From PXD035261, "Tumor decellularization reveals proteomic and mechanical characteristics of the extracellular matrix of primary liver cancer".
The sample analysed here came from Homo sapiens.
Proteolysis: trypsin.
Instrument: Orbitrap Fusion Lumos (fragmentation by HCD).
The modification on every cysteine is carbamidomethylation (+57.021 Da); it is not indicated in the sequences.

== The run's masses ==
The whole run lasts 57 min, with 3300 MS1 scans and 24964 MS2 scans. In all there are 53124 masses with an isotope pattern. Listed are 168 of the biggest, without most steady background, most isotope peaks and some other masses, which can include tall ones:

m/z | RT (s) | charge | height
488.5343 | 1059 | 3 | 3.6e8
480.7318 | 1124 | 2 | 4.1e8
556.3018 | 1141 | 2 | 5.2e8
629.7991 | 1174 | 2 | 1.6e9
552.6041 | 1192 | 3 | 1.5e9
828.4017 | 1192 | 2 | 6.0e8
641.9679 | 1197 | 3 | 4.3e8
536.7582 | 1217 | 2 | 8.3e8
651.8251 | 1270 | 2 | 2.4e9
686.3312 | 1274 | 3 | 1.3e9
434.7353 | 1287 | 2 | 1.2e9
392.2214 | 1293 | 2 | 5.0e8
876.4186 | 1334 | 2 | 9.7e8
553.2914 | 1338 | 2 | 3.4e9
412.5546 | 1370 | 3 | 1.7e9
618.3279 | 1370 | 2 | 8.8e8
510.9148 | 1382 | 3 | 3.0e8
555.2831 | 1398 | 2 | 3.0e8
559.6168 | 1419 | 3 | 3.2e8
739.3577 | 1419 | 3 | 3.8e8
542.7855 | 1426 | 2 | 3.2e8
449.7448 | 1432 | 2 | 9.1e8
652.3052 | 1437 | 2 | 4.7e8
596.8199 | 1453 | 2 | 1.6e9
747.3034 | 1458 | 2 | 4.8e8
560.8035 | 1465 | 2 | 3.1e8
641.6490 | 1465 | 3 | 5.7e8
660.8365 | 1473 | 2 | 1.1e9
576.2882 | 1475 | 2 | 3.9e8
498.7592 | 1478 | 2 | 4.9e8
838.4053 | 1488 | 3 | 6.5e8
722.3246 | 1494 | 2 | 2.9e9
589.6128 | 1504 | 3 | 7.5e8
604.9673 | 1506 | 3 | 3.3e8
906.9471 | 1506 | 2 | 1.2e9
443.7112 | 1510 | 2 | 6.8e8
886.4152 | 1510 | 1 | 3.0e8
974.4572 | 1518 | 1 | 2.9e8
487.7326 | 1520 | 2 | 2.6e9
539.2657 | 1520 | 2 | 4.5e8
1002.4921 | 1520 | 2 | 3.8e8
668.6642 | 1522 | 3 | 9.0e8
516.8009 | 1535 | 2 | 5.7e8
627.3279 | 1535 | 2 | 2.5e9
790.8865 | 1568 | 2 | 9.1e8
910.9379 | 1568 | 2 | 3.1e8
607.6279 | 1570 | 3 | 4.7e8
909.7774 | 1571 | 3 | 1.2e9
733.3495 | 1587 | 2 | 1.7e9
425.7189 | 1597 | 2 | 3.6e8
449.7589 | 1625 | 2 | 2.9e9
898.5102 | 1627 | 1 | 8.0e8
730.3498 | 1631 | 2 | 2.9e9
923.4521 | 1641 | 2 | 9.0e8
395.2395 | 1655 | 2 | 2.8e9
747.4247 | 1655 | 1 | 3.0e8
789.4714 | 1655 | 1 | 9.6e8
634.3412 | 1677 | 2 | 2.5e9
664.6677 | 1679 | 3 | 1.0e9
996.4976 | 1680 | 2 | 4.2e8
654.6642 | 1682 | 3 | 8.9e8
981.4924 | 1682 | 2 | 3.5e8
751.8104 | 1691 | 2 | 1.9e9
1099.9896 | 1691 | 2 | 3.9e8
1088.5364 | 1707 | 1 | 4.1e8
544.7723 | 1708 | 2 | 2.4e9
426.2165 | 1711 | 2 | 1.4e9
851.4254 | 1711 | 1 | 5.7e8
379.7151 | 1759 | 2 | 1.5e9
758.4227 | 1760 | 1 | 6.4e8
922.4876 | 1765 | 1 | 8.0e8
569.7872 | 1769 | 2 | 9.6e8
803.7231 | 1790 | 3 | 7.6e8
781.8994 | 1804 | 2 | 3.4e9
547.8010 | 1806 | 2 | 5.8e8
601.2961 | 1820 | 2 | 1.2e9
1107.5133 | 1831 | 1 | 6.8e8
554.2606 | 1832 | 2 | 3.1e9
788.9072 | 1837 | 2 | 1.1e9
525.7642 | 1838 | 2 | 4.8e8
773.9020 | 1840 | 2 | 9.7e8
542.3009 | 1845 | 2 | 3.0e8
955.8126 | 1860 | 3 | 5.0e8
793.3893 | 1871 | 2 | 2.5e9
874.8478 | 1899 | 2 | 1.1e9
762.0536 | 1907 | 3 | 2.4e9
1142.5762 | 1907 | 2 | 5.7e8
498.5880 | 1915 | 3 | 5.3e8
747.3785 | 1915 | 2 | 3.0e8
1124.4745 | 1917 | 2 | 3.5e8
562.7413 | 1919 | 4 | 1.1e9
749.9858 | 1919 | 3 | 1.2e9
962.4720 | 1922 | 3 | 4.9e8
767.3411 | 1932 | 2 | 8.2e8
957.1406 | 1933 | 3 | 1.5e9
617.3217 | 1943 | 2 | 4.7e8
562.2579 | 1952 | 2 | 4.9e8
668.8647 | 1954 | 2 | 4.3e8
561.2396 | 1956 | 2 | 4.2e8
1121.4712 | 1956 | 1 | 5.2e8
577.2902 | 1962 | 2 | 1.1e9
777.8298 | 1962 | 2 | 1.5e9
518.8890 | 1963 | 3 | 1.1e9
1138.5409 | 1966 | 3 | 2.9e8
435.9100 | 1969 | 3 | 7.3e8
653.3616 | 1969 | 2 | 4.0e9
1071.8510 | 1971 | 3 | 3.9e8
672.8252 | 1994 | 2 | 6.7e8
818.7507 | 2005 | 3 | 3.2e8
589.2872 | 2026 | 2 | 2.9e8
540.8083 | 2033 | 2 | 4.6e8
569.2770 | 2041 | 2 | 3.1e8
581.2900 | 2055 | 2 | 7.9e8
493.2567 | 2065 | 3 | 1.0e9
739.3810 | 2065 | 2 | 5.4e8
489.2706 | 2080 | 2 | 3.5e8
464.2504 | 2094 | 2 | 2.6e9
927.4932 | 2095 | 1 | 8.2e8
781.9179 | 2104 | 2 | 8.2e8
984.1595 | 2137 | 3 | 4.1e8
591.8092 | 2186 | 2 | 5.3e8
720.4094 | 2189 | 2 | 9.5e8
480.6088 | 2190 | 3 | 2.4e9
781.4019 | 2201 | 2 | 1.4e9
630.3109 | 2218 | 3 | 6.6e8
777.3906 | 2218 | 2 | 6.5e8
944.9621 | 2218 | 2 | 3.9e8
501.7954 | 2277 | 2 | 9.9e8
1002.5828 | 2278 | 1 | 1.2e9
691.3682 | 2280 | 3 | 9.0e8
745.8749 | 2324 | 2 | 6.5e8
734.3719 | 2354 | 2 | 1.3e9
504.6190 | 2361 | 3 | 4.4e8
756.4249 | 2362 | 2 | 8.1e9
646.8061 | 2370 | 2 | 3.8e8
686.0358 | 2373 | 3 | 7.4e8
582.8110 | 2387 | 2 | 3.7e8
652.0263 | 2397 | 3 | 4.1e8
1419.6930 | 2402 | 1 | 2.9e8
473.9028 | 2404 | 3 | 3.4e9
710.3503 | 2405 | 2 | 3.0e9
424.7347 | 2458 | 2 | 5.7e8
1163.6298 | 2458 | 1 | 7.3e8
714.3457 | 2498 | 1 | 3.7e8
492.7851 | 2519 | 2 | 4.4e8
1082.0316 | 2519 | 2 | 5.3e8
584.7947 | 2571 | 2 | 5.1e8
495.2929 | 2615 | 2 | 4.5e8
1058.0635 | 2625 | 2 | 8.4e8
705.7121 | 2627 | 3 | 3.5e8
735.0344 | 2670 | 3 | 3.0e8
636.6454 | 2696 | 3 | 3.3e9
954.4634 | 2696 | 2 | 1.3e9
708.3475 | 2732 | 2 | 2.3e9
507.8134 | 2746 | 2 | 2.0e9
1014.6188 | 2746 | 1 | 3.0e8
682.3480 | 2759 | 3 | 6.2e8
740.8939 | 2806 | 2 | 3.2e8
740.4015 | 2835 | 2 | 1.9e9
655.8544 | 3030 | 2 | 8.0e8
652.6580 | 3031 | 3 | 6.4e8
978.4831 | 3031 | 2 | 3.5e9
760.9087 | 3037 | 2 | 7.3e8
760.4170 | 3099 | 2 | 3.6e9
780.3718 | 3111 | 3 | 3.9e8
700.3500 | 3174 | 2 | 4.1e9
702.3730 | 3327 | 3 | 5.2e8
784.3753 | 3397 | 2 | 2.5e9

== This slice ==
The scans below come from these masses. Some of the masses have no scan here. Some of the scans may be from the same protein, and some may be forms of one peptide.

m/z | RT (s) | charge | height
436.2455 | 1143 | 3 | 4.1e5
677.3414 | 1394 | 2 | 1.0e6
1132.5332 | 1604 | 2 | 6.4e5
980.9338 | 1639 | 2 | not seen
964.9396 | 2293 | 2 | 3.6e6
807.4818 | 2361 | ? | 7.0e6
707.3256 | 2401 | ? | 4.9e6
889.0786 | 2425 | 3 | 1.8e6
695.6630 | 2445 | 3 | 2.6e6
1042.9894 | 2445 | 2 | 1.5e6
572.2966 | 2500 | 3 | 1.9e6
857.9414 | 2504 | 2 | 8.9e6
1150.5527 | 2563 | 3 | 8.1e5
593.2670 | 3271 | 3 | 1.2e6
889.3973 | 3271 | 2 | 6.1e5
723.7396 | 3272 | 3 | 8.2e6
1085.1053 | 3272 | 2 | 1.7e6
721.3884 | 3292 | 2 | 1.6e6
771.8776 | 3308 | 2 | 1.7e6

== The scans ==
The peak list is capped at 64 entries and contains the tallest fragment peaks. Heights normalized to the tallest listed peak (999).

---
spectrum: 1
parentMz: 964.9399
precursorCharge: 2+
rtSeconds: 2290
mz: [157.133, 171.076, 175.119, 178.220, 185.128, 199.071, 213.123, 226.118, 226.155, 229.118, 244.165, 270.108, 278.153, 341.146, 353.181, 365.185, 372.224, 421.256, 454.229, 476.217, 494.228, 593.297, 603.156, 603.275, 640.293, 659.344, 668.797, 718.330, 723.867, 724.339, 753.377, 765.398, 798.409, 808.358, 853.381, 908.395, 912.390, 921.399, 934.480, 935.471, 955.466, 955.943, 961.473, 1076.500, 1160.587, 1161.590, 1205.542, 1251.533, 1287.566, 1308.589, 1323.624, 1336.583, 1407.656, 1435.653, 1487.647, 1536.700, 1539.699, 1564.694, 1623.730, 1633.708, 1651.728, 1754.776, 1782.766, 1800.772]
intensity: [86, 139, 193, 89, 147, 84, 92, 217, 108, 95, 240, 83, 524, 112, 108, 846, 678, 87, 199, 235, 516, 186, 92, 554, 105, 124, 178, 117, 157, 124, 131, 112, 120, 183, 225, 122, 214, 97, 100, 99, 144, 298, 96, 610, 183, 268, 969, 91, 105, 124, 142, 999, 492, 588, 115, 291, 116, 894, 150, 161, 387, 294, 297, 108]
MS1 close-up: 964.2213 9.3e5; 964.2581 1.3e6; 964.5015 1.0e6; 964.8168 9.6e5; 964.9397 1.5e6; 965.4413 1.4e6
Rank 1: LAEQAERYDEMVESMK
ID confidence: firm
Source protein: 14-3-3 protein epsilon (YWHAE, P62258)
Identified fragments: b_11 (1336.583), b_10 (1205.542), b_13 (1564.694), y_3 (365.185), b_9 (1076.500), b_12 (1435.653), b_10^2+ (603.275), y_2 (278.153), y_4 (494.228), a_12 (1407.656), b_14 (1651.728), precursor-H2O^2+ (955.943), b_15 (1782.766), a_15 (1754.776), a_13 (1536.700), y_4-H2O (476.217), y_7 (853.381), y_5 (593.297), y_13^2+ (808.358), b_11^2+ (668.797), b_14-H2O (1633.708), a_14 (1623.730), b_2 (185.128), a_11 (1308.589), y_6 (724.339), y_15^2+ (908.395), b_7 (798.409), b_12^2+ (718.330), y_12 (1487.647), y_10 (1287.566), b_8 (961.473), int. VE (229.118), a_2 (157.133)

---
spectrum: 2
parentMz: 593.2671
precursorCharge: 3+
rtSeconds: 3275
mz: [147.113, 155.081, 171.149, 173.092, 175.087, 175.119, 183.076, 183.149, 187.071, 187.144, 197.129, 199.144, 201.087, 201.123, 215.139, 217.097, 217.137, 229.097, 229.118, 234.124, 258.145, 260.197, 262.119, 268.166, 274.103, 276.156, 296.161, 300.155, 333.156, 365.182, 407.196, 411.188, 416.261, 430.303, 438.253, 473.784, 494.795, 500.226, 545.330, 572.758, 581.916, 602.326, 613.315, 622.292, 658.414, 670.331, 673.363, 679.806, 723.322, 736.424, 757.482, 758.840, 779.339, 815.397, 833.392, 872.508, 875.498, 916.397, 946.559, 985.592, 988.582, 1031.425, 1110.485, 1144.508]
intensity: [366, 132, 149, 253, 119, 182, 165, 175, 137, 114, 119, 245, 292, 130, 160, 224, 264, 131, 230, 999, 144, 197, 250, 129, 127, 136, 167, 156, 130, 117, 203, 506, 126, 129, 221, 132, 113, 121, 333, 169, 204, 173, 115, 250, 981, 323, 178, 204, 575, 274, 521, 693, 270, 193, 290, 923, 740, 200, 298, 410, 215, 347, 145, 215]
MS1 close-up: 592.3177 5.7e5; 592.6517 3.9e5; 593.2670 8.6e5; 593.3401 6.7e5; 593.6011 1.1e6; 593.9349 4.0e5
Rank 1: NFASDVLDHWADMEK
ID confidence: firm
Source protein: Acyl-coenzyme A synthetase ACSM2B, mitochondrial (ACSM2B, Q68CK6) (or a close relative)
Identified fragments: a_2 (234.124), y_13^2+ (758.840), y_12^2+ (723.322), y_1 (147.113), y_8 (1031.425), y_6 (779.339), b_2 (262.119), y_10^2+ (622.292), y_9 (1144.508), y_11^2+ (679.806), y_3 (407.196), y_7 (916.397), y_9^2+ (572.758), y_2-H2O (258.145), y_2 (276.156), b_3 (333.156), int. ASD (274.103), b_9^2+ (500.226)

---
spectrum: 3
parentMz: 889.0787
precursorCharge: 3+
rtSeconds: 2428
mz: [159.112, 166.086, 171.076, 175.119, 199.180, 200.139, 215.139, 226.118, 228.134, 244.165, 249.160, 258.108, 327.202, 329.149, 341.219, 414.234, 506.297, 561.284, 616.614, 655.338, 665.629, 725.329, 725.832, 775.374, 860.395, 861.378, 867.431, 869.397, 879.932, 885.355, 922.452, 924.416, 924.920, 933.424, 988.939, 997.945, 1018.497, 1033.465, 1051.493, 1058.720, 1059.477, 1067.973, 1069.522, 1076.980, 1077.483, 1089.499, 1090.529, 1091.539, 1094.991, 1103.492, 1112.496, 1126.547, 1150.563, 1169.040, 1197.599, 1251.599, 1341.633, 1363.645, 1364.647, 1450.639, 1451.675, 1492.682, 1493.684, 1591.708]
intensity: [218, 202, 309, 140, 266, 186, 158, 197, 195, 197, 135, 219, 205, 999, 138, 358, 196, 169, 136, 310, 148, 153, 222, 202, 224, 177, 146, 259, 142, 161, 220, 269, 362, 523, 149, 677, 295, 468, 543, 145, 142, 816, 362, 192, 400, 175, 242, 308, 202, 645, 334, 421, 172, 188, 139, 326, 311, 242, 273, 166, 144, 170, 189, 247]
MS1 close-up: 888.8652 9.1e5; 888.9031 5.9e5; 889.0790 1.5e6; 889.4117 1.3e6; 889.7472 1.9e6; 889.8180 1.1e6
Rank 1: LLNEASTTHHCVETGSQEASAIYF
ID confidence: good
Source protein: Acyl-coenzyme A synthetase ACSM2B, mitochondrial (ACSM2B, Q68CK6) (or a close relative)
Identified fragments: y_2 (329.149), b_20-H2O^2+ (1067.973), b_18^2+ (997.945), b_21-H2O^2+ (1103.492), b_17^2+ (933.424), b_19^2+ (1033.465), b_20^2+ iso1 (1077.483), b_17-H2O^2+ iso1 (924.920), b_21^2+ (1112.496), b_12 iso1 (1364.647), b_17-H2O^2+ (924.416), a_2 (199.180), b_16^2+ (869.397), b_12 (1363.645), b_16-H2O^2+ (860.395), int. QE (258.108), y_1 (166.086), int. LN (228.134), b_20^2+ (1076.980), b_13 iso1 (1493.684), b_22^2+ (1169.040), int. LN-CO (200.139), b_13 (1492.682), b_18-H2O^2+ (988.939), b_3 (341.219)

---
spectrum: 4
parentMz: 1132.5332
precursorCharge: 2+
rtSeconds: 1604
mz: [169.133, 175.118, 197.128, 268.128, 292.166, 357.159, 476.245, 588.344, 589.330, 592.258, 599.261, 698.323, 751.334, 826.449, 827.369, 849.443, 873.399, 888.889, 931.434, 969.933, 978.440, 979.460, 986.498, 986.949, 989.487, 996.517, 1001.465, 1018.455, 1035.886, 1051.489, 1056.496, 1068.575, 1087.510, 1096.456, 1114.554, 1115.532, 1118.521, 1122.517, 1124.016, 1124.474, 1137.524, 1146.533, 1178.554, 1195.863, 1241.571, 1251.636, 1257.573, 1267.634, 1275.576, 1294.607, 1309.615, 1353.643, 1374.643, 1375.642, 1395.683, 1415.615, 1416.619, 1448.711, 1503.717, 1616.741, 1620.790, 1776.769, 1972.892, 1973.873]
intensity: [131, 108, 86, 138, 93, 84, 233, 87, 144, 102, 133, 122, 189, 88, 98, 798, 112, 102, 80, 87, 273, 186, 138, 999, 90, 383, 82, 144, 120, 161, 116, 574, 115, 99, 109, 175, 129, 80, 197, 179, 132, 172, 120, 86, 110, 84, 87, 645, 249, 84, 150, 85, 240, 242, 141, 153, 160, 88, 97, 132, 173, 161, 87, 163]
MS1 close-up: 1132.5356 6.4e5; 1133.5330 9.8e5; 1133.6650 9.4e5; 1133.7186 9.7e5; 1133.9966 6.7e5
Rank 1: YKPVCNQVECHPYLNQSK
ID confidence: firm
Source protein: Aldo-keto reductase family 1 member C4 (AKR1C4, P17516)
Identified fragments: y_16^2+ (986.949), y_7 (849.443), y_16-NH3^2+ (978.440), y_10 (1275.576), y_11 iso1 (1375.642), y_11 (1374.643), y_4 (476.245), precursor-NH3^2+ (1124.016), y_9 (1146.533), y_14 (1776.769), b_11 iso1 (1416.619), b_11 (1415.615), y_5 (589.330), y_8 (986.498), int. PVCNQ (599.261), y_13 (1616.741), int. PV-CO (169.133), b_9 (1118.521), int. PVCNQV (698.323), y_14^2+ (888.889), b_2 (292.166), b_8 (989.487), y_16 (1972.892), y_10-H2O (1257.573), int. PV (197.128), int. PVC (357.159)

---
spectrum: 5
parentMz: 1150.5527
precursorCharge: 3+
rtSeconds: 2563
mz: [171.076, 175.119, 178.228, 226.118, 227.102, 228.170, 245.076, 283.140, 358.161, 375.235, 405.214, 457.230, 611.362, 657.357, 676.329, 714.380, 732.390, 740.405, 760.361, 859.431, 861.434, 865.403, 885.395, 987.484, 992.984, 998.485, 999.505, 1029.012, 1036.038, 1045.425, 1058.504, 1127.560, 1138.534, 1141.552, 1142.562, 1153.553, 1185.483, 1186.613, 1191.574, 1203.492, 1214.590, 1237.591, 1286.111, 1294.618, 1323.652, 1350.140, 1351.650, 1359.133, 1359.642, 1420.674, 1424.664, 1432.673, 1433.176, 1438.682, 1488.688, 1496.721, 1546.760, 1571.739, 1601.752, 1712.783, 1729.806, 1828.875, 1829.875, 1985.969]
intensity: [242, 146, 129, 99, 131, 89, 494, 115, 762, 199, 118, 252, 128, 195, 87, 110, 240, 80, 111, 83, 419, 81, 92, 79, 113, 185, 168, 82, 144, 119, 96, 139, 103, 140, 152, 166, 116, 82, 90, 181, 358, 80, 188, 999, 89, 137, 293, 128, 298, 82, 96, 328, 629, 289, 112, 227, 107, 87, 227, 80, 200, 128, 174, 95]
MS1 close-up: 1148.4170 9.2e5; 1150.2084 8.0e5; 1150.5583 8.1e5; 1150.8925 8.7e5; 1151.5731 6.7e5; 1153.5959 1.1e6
Rank 1: DELVKFEPGQSYAGVVQYSHSQMQEHVSLR with an M+1 precursor
ID confidence: good
Source protein: Collagen alpha-1(VI) chain (COL6A1, P12109)
Identified fragments: y_23^2+ (1294.618), b_3 (358.161), y_25^2+ iso1 (1433.176), b_2 (245.076), b_7 (861.434), y_10 (1214.590), y_25^2+ (1432.673), y_24^2+ iso1 (1359.642), y_11 (1351.650), y_12 (1438.682), b_4 (457.230), b_6 (732.390), y_26^2+ (1496.721), y_13 (1601.752), y_14 (1729.806), y_3 (375.235), y_23-NH3^2+ (1286.111), b_9-NH3 (998.485), y_15 iso1 (1829.875), y_8 (999.505), y_20^2+ (1153.553), y_1 (175.119), y_9 (1127.560), y_24-H2O^2+ (1350.140), int. EP (227.102), y_5 (611.362), y_15 (1828.875), y_24^2+ (1359.133), int. KFE (405.214), int. PGQ (283.140), y_17^2+ (992.984), b_6-H2O (714.380), int. VK (228.170), y_11^2+ (676.329), y_12-H2O (1420.674), y_14^2+ (865.403), y_6 (740.405), y_14-NH3 (1712.783)

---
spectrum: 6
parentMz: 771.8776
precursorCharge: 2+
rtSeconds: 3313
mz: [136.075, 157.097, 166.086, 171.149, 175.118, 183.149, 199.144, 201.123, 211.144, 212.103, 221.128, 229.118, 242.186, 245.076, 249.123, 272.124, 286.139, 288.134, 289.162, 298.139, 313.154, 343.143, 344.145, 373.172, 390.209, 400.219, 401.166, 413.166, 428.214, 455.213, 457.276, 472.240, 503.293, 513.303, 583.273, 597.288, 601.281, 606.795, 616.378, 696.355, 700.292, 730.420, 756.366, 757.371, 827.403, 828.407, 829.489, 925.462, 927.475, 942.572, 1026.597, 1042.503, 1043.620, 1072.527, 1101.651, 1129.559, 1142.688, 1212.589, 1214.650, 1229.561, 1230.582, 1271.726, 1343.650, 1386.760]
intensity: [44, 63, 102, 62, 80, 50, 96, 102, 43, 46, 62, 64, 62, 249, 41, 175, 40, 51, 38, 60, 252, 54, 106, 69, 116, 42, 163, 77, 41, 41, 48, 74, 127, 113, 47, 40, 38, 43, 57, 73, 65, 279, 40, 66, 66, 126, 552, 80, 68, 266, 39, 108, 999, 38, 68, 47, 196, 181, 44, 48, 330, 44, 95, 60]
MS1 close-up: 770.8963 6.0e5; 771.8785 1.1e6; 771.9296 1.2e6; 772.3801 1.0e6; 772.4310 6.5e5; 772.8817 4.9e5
Rank 1: IKVGDPAEDFGTFF
ID confidence: firm
Source protein: Delta-1-pyrroline-5-carboxylate dehydrogenase, mitochondrial (ALDH4A1, P30038)
Identified fragments: y_2 (313.154), b_12-H2O (1212.589), b_5 (513.303), y_1 (166.086), b_9 (925.462), b_2 (242.186), b_11 (1129.559), b_12-H2O^2+ (606.795), b_10 (1072.527)

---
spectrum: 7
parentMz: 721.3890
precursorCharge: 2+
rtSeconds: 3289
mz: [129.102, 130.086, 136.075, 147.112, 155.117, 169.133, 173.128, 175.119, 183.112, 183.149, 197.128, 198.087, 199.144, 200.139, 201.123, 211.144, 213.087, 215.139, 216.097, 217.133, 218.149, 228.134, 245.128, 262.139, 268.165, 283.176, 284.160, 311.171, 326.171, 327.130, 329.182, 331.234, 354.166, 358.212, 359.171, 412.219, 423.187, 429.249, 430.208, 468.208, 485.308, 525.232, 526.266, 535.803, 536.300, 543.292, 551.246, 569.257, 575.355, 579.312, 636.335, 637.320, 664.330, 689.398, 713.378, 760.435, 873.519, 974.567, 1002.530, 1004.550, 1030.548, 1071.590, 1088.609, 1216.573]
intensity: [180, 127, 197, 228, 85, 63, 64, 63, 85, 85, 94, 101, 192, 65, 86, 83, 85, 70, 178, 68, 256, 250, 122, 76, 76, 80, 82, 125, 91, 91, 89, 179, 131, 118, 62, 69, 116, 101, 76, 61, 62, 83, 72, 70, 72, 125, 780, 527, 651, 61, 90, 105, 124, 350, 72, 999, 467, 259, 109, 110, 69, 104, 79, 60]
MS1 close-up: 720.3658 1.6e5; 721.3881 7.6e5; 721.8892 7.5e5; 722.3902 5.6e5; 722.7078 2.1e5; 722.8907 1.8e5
Rank 1: [Gln->pyro-Glu]-QELNTLANPFLAK
ID confidence: firm
Source protein: Alpha-hemoglobin-stabilizing protein (AHSP, Q9NZD4)
Identified fragments: y_7 (760.435), b_5-H2O (551.246), y_5 (575.355), b_5 (569.257), y_8 (873.519), y_6 (689.398), y_9 (974.567), y_2 (218.149), int. LN (228.134), y_1 (147.112), y_1-H2O (129.102), y_3 (331.234), int. NT (216.097), b_3 (354.166), y_1-NH3 (130.086), int. LNT-H2O (311.171), b_6-H2O (664.330), int. PF (245.128), int. PFL (358.212), y_10-NH3 (1071.590), int. PFLA (429.249), int. NT-H2O (198.087), int. TL-H2O (197.128), a_3 (326.171), int. LNT (329.182), y_2-NH3 (201.123), a_2 (213.087), y_10 (1088.609), int. ANPF (430.208), y_10-NH3^2+ (536.300), y_10-H2O^2+ (535.803), int. TL (215.139), int. PF-CO (217.133), y_2-H2O (200.139), int. NPF (359.171), b_4 (468.208)

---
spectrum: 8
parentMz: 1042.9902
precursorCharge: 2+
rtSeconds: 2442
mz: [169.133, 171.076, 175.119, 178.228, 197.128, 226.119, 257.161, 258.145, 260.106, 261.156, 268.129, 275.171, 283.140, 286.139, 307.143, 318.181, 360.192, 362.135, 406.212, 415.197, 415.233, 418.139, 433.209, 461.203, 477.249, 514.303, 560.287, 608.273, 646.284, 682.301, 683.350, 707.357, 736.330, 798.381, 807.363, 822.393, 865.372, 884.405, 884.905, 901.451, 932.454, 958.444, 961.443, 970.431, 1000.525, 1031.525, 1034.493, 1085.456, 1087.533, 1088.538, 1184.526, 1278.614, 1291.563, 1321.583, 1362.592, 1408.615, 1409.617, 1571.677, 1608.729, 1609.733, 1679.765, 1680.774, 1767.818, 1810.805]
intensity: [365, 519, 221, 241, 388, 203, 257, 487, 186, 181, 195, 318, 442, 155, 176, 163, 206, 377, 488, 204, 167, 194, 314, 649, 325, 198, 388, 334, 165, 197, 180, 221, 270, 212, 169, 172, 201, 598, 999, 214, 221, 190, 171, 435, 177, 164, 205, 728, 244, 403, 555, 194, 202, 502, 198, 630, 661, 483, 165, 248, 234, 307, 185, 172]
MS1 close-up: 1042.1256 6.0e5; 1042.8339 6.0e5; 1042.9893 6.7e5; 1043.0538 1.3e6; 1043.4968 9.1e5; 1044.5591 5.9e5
Rank 1: LGFPVYSHVDYSNEAMQK
ID confidence: firm
Source protein: Glycine N-acyltransferase (GLYAT, Q6IB77)
Identified fragments: y_15^2+ iso1 (884.905), y_9 (1085.456), y_12 iso1 (1409.617), y_12 (1408.615), y_15^2+ (884.405), y_10 (1184.526), y_11 (1321.583), y_3 (406.212), y_2-NH3 (258.145), y_13 (1571.677), y_8 (970.431), int. PV (197.128), int. PV-CO (169.133), y_4 (477.249), y_2 (275.171), b_15 iso1 (1680.774), y_2-H2O (257.161), b_14 iso1 (1609.733), b_15 (1679.765), b_8 (901.451), int. PVY (360.192), b_5 (514.303), b_11 (1278.614), int. MQ (260.106), int. PVYSHV (683.350), b_9 (1000.525), b_16 (1810.805), y_7 (807.363), b_4 (415.233), b_14 (1608.729), b_3 (318.181)

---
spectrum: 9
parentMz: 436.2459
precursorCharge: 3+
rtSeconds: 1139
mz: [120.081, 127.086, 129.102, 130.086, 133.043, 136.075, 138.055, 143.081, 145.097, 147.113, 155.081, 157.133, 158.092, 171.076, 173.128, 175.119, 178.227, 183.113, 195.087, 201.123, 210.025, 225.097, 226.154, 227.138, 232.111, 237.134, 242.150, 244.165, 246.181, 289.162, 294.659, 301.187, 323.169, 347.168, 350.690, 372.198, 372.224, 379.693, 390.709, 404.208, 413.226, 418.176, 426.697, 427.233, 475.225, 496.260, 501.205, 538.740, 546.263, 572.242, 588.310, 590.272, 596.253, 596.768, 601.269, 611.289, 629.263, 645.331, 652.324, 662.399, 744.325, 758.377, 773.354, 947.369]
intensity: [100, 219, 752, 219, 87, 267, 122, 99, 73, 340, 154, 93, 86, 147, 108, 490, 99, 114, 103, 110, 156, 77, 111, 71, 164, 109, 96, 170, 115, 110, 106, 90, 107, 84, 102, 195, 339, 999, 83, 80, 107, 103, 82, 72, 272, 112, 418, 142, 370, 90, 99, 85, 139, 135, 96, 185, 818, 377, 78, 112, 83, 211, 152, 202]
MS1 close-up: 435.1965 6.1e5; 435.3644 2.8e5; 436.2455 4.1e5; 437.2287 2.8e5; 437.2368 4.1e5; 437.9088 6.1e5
Rank 1: KPHVVTVAGENR
ID confidence: firm
Source protein: Transcription elongation factor SPT6 (SUPT6H, Q7KZ85)
Identified fragments: y_1 (175.119), y_6 (645.331), y_5 (546.263), y_4 (475.225), b_6 (662.399), b_2 (226.154), y_2 (289.162), y_6^2+ (323.169), y_1-NH3 (158.092)

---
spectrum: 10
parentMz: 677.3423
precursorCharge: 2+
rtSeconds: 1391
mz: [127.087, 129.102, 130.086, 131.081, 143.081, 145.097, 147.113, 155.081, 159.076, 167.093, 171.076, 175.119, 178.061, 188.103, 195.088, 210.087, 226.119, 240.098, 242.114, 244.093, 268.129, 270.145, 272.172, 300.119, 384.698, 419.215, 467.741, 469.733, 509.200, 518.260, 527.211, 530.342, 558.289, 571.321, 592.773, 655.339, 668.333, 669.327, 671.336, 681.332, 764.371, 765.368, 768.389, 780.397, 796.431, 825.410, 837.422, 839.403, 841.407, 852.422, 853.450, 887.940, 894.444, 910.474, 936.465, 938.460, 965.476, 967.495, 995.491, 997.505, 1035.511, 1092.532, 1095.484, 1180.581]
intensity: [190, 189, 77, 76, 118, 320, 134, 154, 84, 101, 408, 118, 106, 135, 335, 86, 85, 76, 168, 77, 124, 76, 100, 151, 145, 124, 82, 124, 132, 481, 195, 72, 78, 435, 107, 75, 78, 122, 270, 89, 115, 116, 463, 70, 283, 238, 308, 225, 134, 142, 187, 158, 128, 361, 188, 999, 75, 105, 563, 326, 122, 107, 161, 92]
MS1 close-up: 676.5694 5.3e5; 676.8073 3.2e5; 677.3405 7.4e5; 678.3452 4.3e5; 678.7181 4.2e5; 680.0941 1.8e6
Rank 1: not identified

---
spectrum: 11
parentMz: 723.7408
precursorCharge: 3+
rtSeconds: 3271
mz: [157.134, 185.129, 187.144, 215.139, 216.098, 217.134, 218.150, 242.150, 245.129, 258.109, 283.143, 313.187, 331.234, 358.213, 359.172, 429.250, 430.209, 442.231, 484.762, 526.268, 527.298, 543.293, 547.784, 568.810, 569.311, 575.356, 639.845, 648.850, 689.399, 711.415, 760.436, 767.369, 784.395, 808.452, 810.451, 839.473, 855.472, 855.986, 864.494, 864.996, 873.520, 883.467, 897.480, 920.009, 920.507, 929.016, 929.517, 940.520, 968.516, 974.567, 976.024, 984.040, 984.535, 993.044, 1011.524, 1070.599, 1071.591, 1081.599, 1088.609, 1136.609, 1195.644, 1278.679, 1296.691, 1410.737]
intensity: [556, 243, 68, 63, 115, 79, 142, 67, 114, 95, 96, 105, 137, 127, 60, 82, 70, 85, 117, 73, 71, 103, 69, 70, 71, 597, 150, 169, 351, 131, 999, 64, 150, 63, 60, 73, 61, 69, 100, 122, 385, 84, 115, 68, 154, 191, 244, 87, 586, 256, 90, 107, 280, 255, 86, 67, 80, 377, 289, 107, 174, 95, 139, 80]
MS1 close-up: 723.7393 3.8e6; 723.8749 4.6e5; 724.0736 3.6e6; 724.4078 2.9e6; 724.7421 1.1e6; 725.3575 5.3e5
Compared with scan 7, this peptide measures about 727.44 Da heavier. Recurring here: scan 7's y_2, y_3, y_5, y_6, y_7, y_8, y_9 and y_10. Moved by the same mass: scan 7's b_3 to 1081.599 (b_9 here), b_4 to 1195.644 (b_10 here), b_5 to 1296.691 (b_11 here).
Rank 1: ALQELRQELNTLANPFLAK
ID confidence: firm
Source protein: Alpha-hemoglobin-stabilizing protein (AHSP, Q9NZD4)
Identified fragments: y_7 (760.436), y_5 (575.356), b_8 (968.516), a_2 (157.134), y_8 (873.520), b_9 (1081.599), y_6 (689.399), y_10 (1088.609), y_17-NH3^2+ (984.535), y_9 (974.567), y_17^2+ (993.044), y_16^2+ iso1 (929.517), b_2 (185.129), y_16^2+ (929.016), b_10 (1195.644), b_11^2+ (648.850), y_16-NH3^2+ (920.507), b_11-H2O^2+ (639.845), y_2 (218.150), b_11 (1296.691), y_3 (331.234), b_6 (711.415), int. PFL (358.213), y_15^2+ iso1 (864.996), b_8^2+ (484.762), int. NT (216.098), int. PF (245.129), y_17-H2O^2+ (984.040), b_3 (313.187), y_15^2+ (864.494), int. QE (258.109), b_11-H2O (1278.679), a_8 (940.520), b_4 (442.231), int. PFLA (429.250), y_10-NH3 (1071.591), int. PF-CO (217.134), b_7 (839.473), int. QELR (527.298), int. ANPF (430.209), y_15-NH3^2+ (855.986), int. TL-CO (187.144), int. LQ (242.150), y_10-H2O (1070.599), int. TL (215.139), int. NPF (359.172)

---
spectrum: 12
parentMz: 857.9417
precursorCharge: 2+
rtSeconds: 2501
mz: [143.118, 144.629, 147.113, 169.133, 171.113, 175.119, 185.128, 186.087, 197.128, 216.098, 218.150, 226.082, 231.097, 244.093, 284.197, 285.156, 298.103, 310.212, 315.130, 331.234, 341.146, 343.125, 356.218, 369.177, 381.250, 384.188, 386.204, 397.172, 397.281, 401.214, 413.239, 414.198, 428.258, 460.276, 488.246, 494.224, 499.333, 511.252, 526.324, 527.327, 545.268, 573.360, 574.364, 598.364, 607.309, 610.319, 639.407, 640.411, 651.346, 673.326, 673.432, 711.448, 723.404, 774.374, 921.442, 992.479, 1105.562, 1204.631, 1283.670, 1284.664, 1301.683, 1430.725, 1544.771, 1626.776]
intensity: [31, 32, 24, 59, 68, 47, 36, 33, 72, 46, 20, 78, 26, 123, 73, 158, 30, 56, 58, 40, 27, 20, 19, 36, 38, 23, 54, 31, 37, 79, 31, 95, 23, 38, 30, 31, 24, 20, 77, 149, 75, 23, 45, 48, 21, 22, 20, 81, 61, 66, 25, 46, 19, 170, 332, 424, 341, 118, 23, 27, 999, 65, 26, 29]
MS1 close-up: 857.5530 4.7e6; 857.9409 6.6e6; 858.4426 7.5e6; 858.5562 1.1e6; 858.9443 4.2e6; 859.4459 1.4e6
Rank 1: VANEPVLAFTQGSPER
ID confidence: firm
Source protein: Delta-1-pyrroline-5-carboxylate dehydrogenase, mitochondrial (ALDH4A1, P30038)
Identified fragments: y_12 (1301.683), y_9 (992.479), y_10 (1105.562), y_8 (921.442), y_7 (774.374), b_3 (285.156), int. NE (244.093), y_11 (1204.631), b_4 (414.198), y_3 (401.214), int. NE-H2O (226.082), y_5 (545.268), int. VLA (284.197), int. PV (197.128), b_2 (171.113), y_6 (673.326), y_13 (1430.725), y_12^2+ (651.346), int. PV-CO (169.133), int. ANE (315.130), int. PVL (310.212), a_4 (386.204), y_1 (175.119), int. NE-CO (216.098), int. PVLA (381.250), int. LA (185.128), int. AN (186.087), a_2 (143.118), b_4-NH3 (397.172), b_5-NH3 (494.224), y_4 (488.246), int. NEP (341.146), y_12-NH3 (1284.664), y_14 (1544.771), y_12-H2O (1283.670), y_3-NH3 (384.188), b_6 (610.319), b_5 (511.252), b_7 (723.404)

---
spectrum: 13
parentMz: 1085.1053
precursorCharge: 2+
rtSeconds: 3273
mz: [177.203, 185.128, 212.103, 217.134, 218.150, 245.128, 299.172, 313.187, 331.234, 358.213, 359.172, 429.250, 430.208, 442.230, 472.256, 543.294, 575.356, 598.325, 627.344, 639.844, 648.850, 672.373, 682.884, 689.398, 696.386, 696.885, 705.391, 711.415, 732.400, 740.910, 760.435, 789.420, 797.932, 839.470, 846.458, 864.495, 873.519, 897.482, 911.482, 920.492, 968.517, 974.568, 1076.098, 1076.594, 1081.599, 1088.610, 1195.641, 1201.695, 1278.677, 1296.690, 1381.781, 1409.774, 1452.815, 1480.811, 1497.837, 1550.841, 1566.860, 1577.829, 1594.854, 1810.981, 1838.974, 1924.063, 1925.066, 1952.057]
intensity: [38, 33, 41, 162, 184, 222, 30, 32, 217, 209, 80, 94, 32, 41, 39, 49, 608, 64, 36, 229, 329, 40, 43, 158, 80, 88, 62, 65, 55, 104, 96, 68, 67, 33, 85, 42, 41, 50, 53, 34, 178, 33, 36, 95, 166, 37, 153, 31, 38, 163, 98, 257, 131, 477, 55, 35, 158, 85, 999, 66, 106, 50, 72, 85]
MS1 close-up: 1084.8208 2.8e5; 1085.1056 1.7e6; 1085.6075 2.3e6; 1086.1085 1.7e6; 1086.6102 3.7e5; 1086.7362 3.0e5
Same neutral mass as scan 11, at another charge and at about the same time. The peaks in common include that scan's y_3, y_5, y_6, y_7, y_8, y_9, y_10 and y_15^2+.
Rank 1: ALQELRQELNTLANPFLAK
ID confidence: firm
Source protein: Alpha-hemoglobin-stabilizing protein (AHSP, Q9NZD4)
Identified fragments: b_14 (1594.854), y_5 (575.356), b_13 (1480.811), b_11^2+ (648.850), b_12 (1409.774), b_11-H2O^2+ (639.844), int. PF (245.128), y_3 (331.234), int. PFL (358.213), y_2 (218.150), b_8 (968.517), b_9 (1081.599), b_11 (1296.690), int. PF-CO (217.134), y_6 (689.398), a_14 (1566.860), b_10 (1195.641), a_13 (1452.815), b_16 (1838.974), b_13^2+ (740.910), a_12 (1381.781), y_7 (760.435), precursor-NH3^2+ (1076.594), int. PFLA (429.250), b_12-H2O^2+ iso1 (696.885), b_17 (1952.057), b_14-NH3 (1577.829), b_15^2+ (846.458), int. NPF (359.172), b_12-H2O^2+ (696.386), a_17 iso1 (1925.066), b_14-NH3^2+ (789.420), b_14^2+ (797.932), a_16 (1810.981), b_6 (711.415), b_10^2+ (598.325), b_12^2+ (705.391), b_13-NH3^2+ (732.400), b_16-NH3^2+ (911.482), a_17 (1924.063), y_15^2+ (864.495), b_4 (442.230), y_8 (873.519), int. NP (212.103), y_6-NH3 (672.373), int. NPFL (472.256), b_11-H2O (1278.677), y_10 (1088.610), precursor-H2O^2+ (1076.098), y_9 (974.568), b_2 (185.128), b_7 (839.470), int. ANPF (430.208), b_3 (313.187), y_11 (1201.695), int. LAN (299.172)

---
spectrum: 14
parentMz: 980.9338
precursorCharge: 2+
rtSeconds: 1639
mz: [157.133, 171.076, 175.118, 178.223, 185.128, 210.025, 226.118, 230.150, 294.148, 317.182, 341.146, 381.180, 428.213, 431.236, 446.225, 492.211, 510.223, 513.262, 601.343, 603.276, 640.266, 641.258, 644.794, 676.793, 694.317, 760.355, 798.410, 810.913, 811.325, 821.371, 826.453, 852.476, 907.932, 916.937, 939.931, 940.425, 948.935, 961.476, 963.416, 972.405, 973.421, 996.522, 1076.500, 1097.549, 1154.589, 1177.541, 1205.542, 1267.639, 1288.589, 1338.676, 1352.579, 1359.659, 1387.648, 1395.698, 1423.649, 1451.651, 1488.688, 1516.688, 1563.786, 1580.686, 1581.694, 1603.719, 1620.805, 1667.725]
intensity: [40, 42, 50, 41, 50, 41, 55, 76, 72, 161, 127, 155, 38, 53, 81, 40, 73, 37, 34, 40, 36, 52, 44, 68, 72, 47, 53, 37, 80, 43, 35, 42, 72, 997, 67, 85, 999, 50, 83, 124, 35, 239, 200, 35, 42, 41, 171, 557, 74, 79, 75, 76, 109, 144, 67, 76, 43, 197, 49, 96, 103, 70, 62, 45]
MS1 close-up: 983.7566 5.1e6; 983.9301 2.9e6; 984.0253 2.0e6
Against scan 1, this peptide measures about 31.99 Da heavier. Shared peaks include that scan's b_2, b_7, b_8, b_9, b_10 and b_10^2+.
Rank 1: LAEQAERYDEM[Oxidation]VESM[Oxidation]K
ID confidence: firm
Source protein: 14-3-3 protein epsilon (YWHAE, P62258)
Identified fragments: precursor-CH4SO^2+ (948.935), b_9 (1076.500), b_13-CH4SO (1516.688), b_10 (1205.542), y_3-CH4SO (317.182), y_3 (381.180), b_12-CH4SO (1387.648), b_13 iso1 (1581.694), b_13 (1580.686), y_4-CH4SO (446.225), y_2-CH4SO (230.150), b_12 (1451.651), b_11 (1352.579), b_11-CH4SO (1288.589), y_4 (510.223), y_2 (294.148), b_14-CH4SO (1603.719), b_11^2+ (676.793), a_12 (1423.649), b_7 (798.410), b_2 (185.128), b_8 (961.476), b_14 (1667.725), y_7-CH4SO (821.371), a_10 (1177.541), y_4-H2O (492.211), a_2 (157.133), b_10^2+ (603.276), b_5 (513.262)

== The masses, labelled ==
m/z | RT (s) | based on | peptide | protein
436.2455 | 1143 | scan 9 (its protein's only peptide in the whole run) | KPHVVTVAGENR | SUPT6H (rests on one peptide)
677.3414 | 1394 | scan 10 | no label | -
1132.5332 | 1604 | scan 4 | YKPVCNQVECHPYLNQSK | AKR1C4
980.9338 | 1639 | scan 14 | LAEQAERYDEM[Oxidation]VESM[Oxidation]K | YWHAE
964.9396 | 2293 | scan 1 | LAEQAERYDEMVESMK | YWHAE
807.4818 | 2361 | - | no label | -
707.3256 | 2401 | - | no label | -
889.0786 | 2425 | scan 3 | LLNEASTTHHCVETGSQEASAIYF | ACSM2B (or a close relative)
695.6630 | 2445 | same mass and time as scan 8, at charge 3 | LGFPVYSHVDYSNEAMQK | GLYAT
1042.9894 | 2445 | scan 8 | LGFPVYSHVDYSNEAMQK | GLYAT
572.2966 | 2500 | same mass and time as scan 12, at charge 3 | VANEPVLAFTQGSPER | ALDH4A1
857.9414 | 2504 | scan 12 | VANEPVLAFTQGSPER | ALDH4A1
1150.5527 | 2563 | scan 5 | DELVKFEPGQSYAGVVQYSHSQMQEHVSLR with an M+1 precursor | COL6A1
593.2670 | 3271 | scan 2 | NFASDVLDHWADMEK | ACSM2B (or a close relative)
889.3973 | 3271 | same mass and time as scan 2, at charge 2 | NFASDVLDHWADMEK | ACSM2B (or a close relative)
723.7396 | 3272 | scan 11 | ALQELRQELNTLANPFLAK | AHSP
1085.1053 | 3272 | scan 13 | ALQELRQELNTLANPFLAK | AHSP
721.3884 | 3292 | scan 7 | [Gln->pyro-Glu]-QELNTLANPFLAK | AHSP
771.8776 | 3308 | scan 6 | IKVGDPAEDFGTFF | ALDH4A1

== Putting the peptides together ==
- Scans 2 and 3: 2 peptides of Acyl-coenzyme A synthetase ACSM2B, mitochondrial (ACSM2B, Q68CK6). These scans cover residues 45-59 and 197-220 of its 577 residues. Each could also come from a close relative.
- Scans 6 and 12: 2 peptides of Delta-1-pyrroline-5-carboxylate dehydrogenase, mitochondrial (ALDH4A1, P30038). These scans cover residues 32-47 and 375-388 of its 563 residues.
- Scans 7, 11 and 13: 2 peptides of Alpha-hemoglobin-stabilizing protein (AHSP, Q9NZD4). These scans cover residues 66-84 of its 102 residues.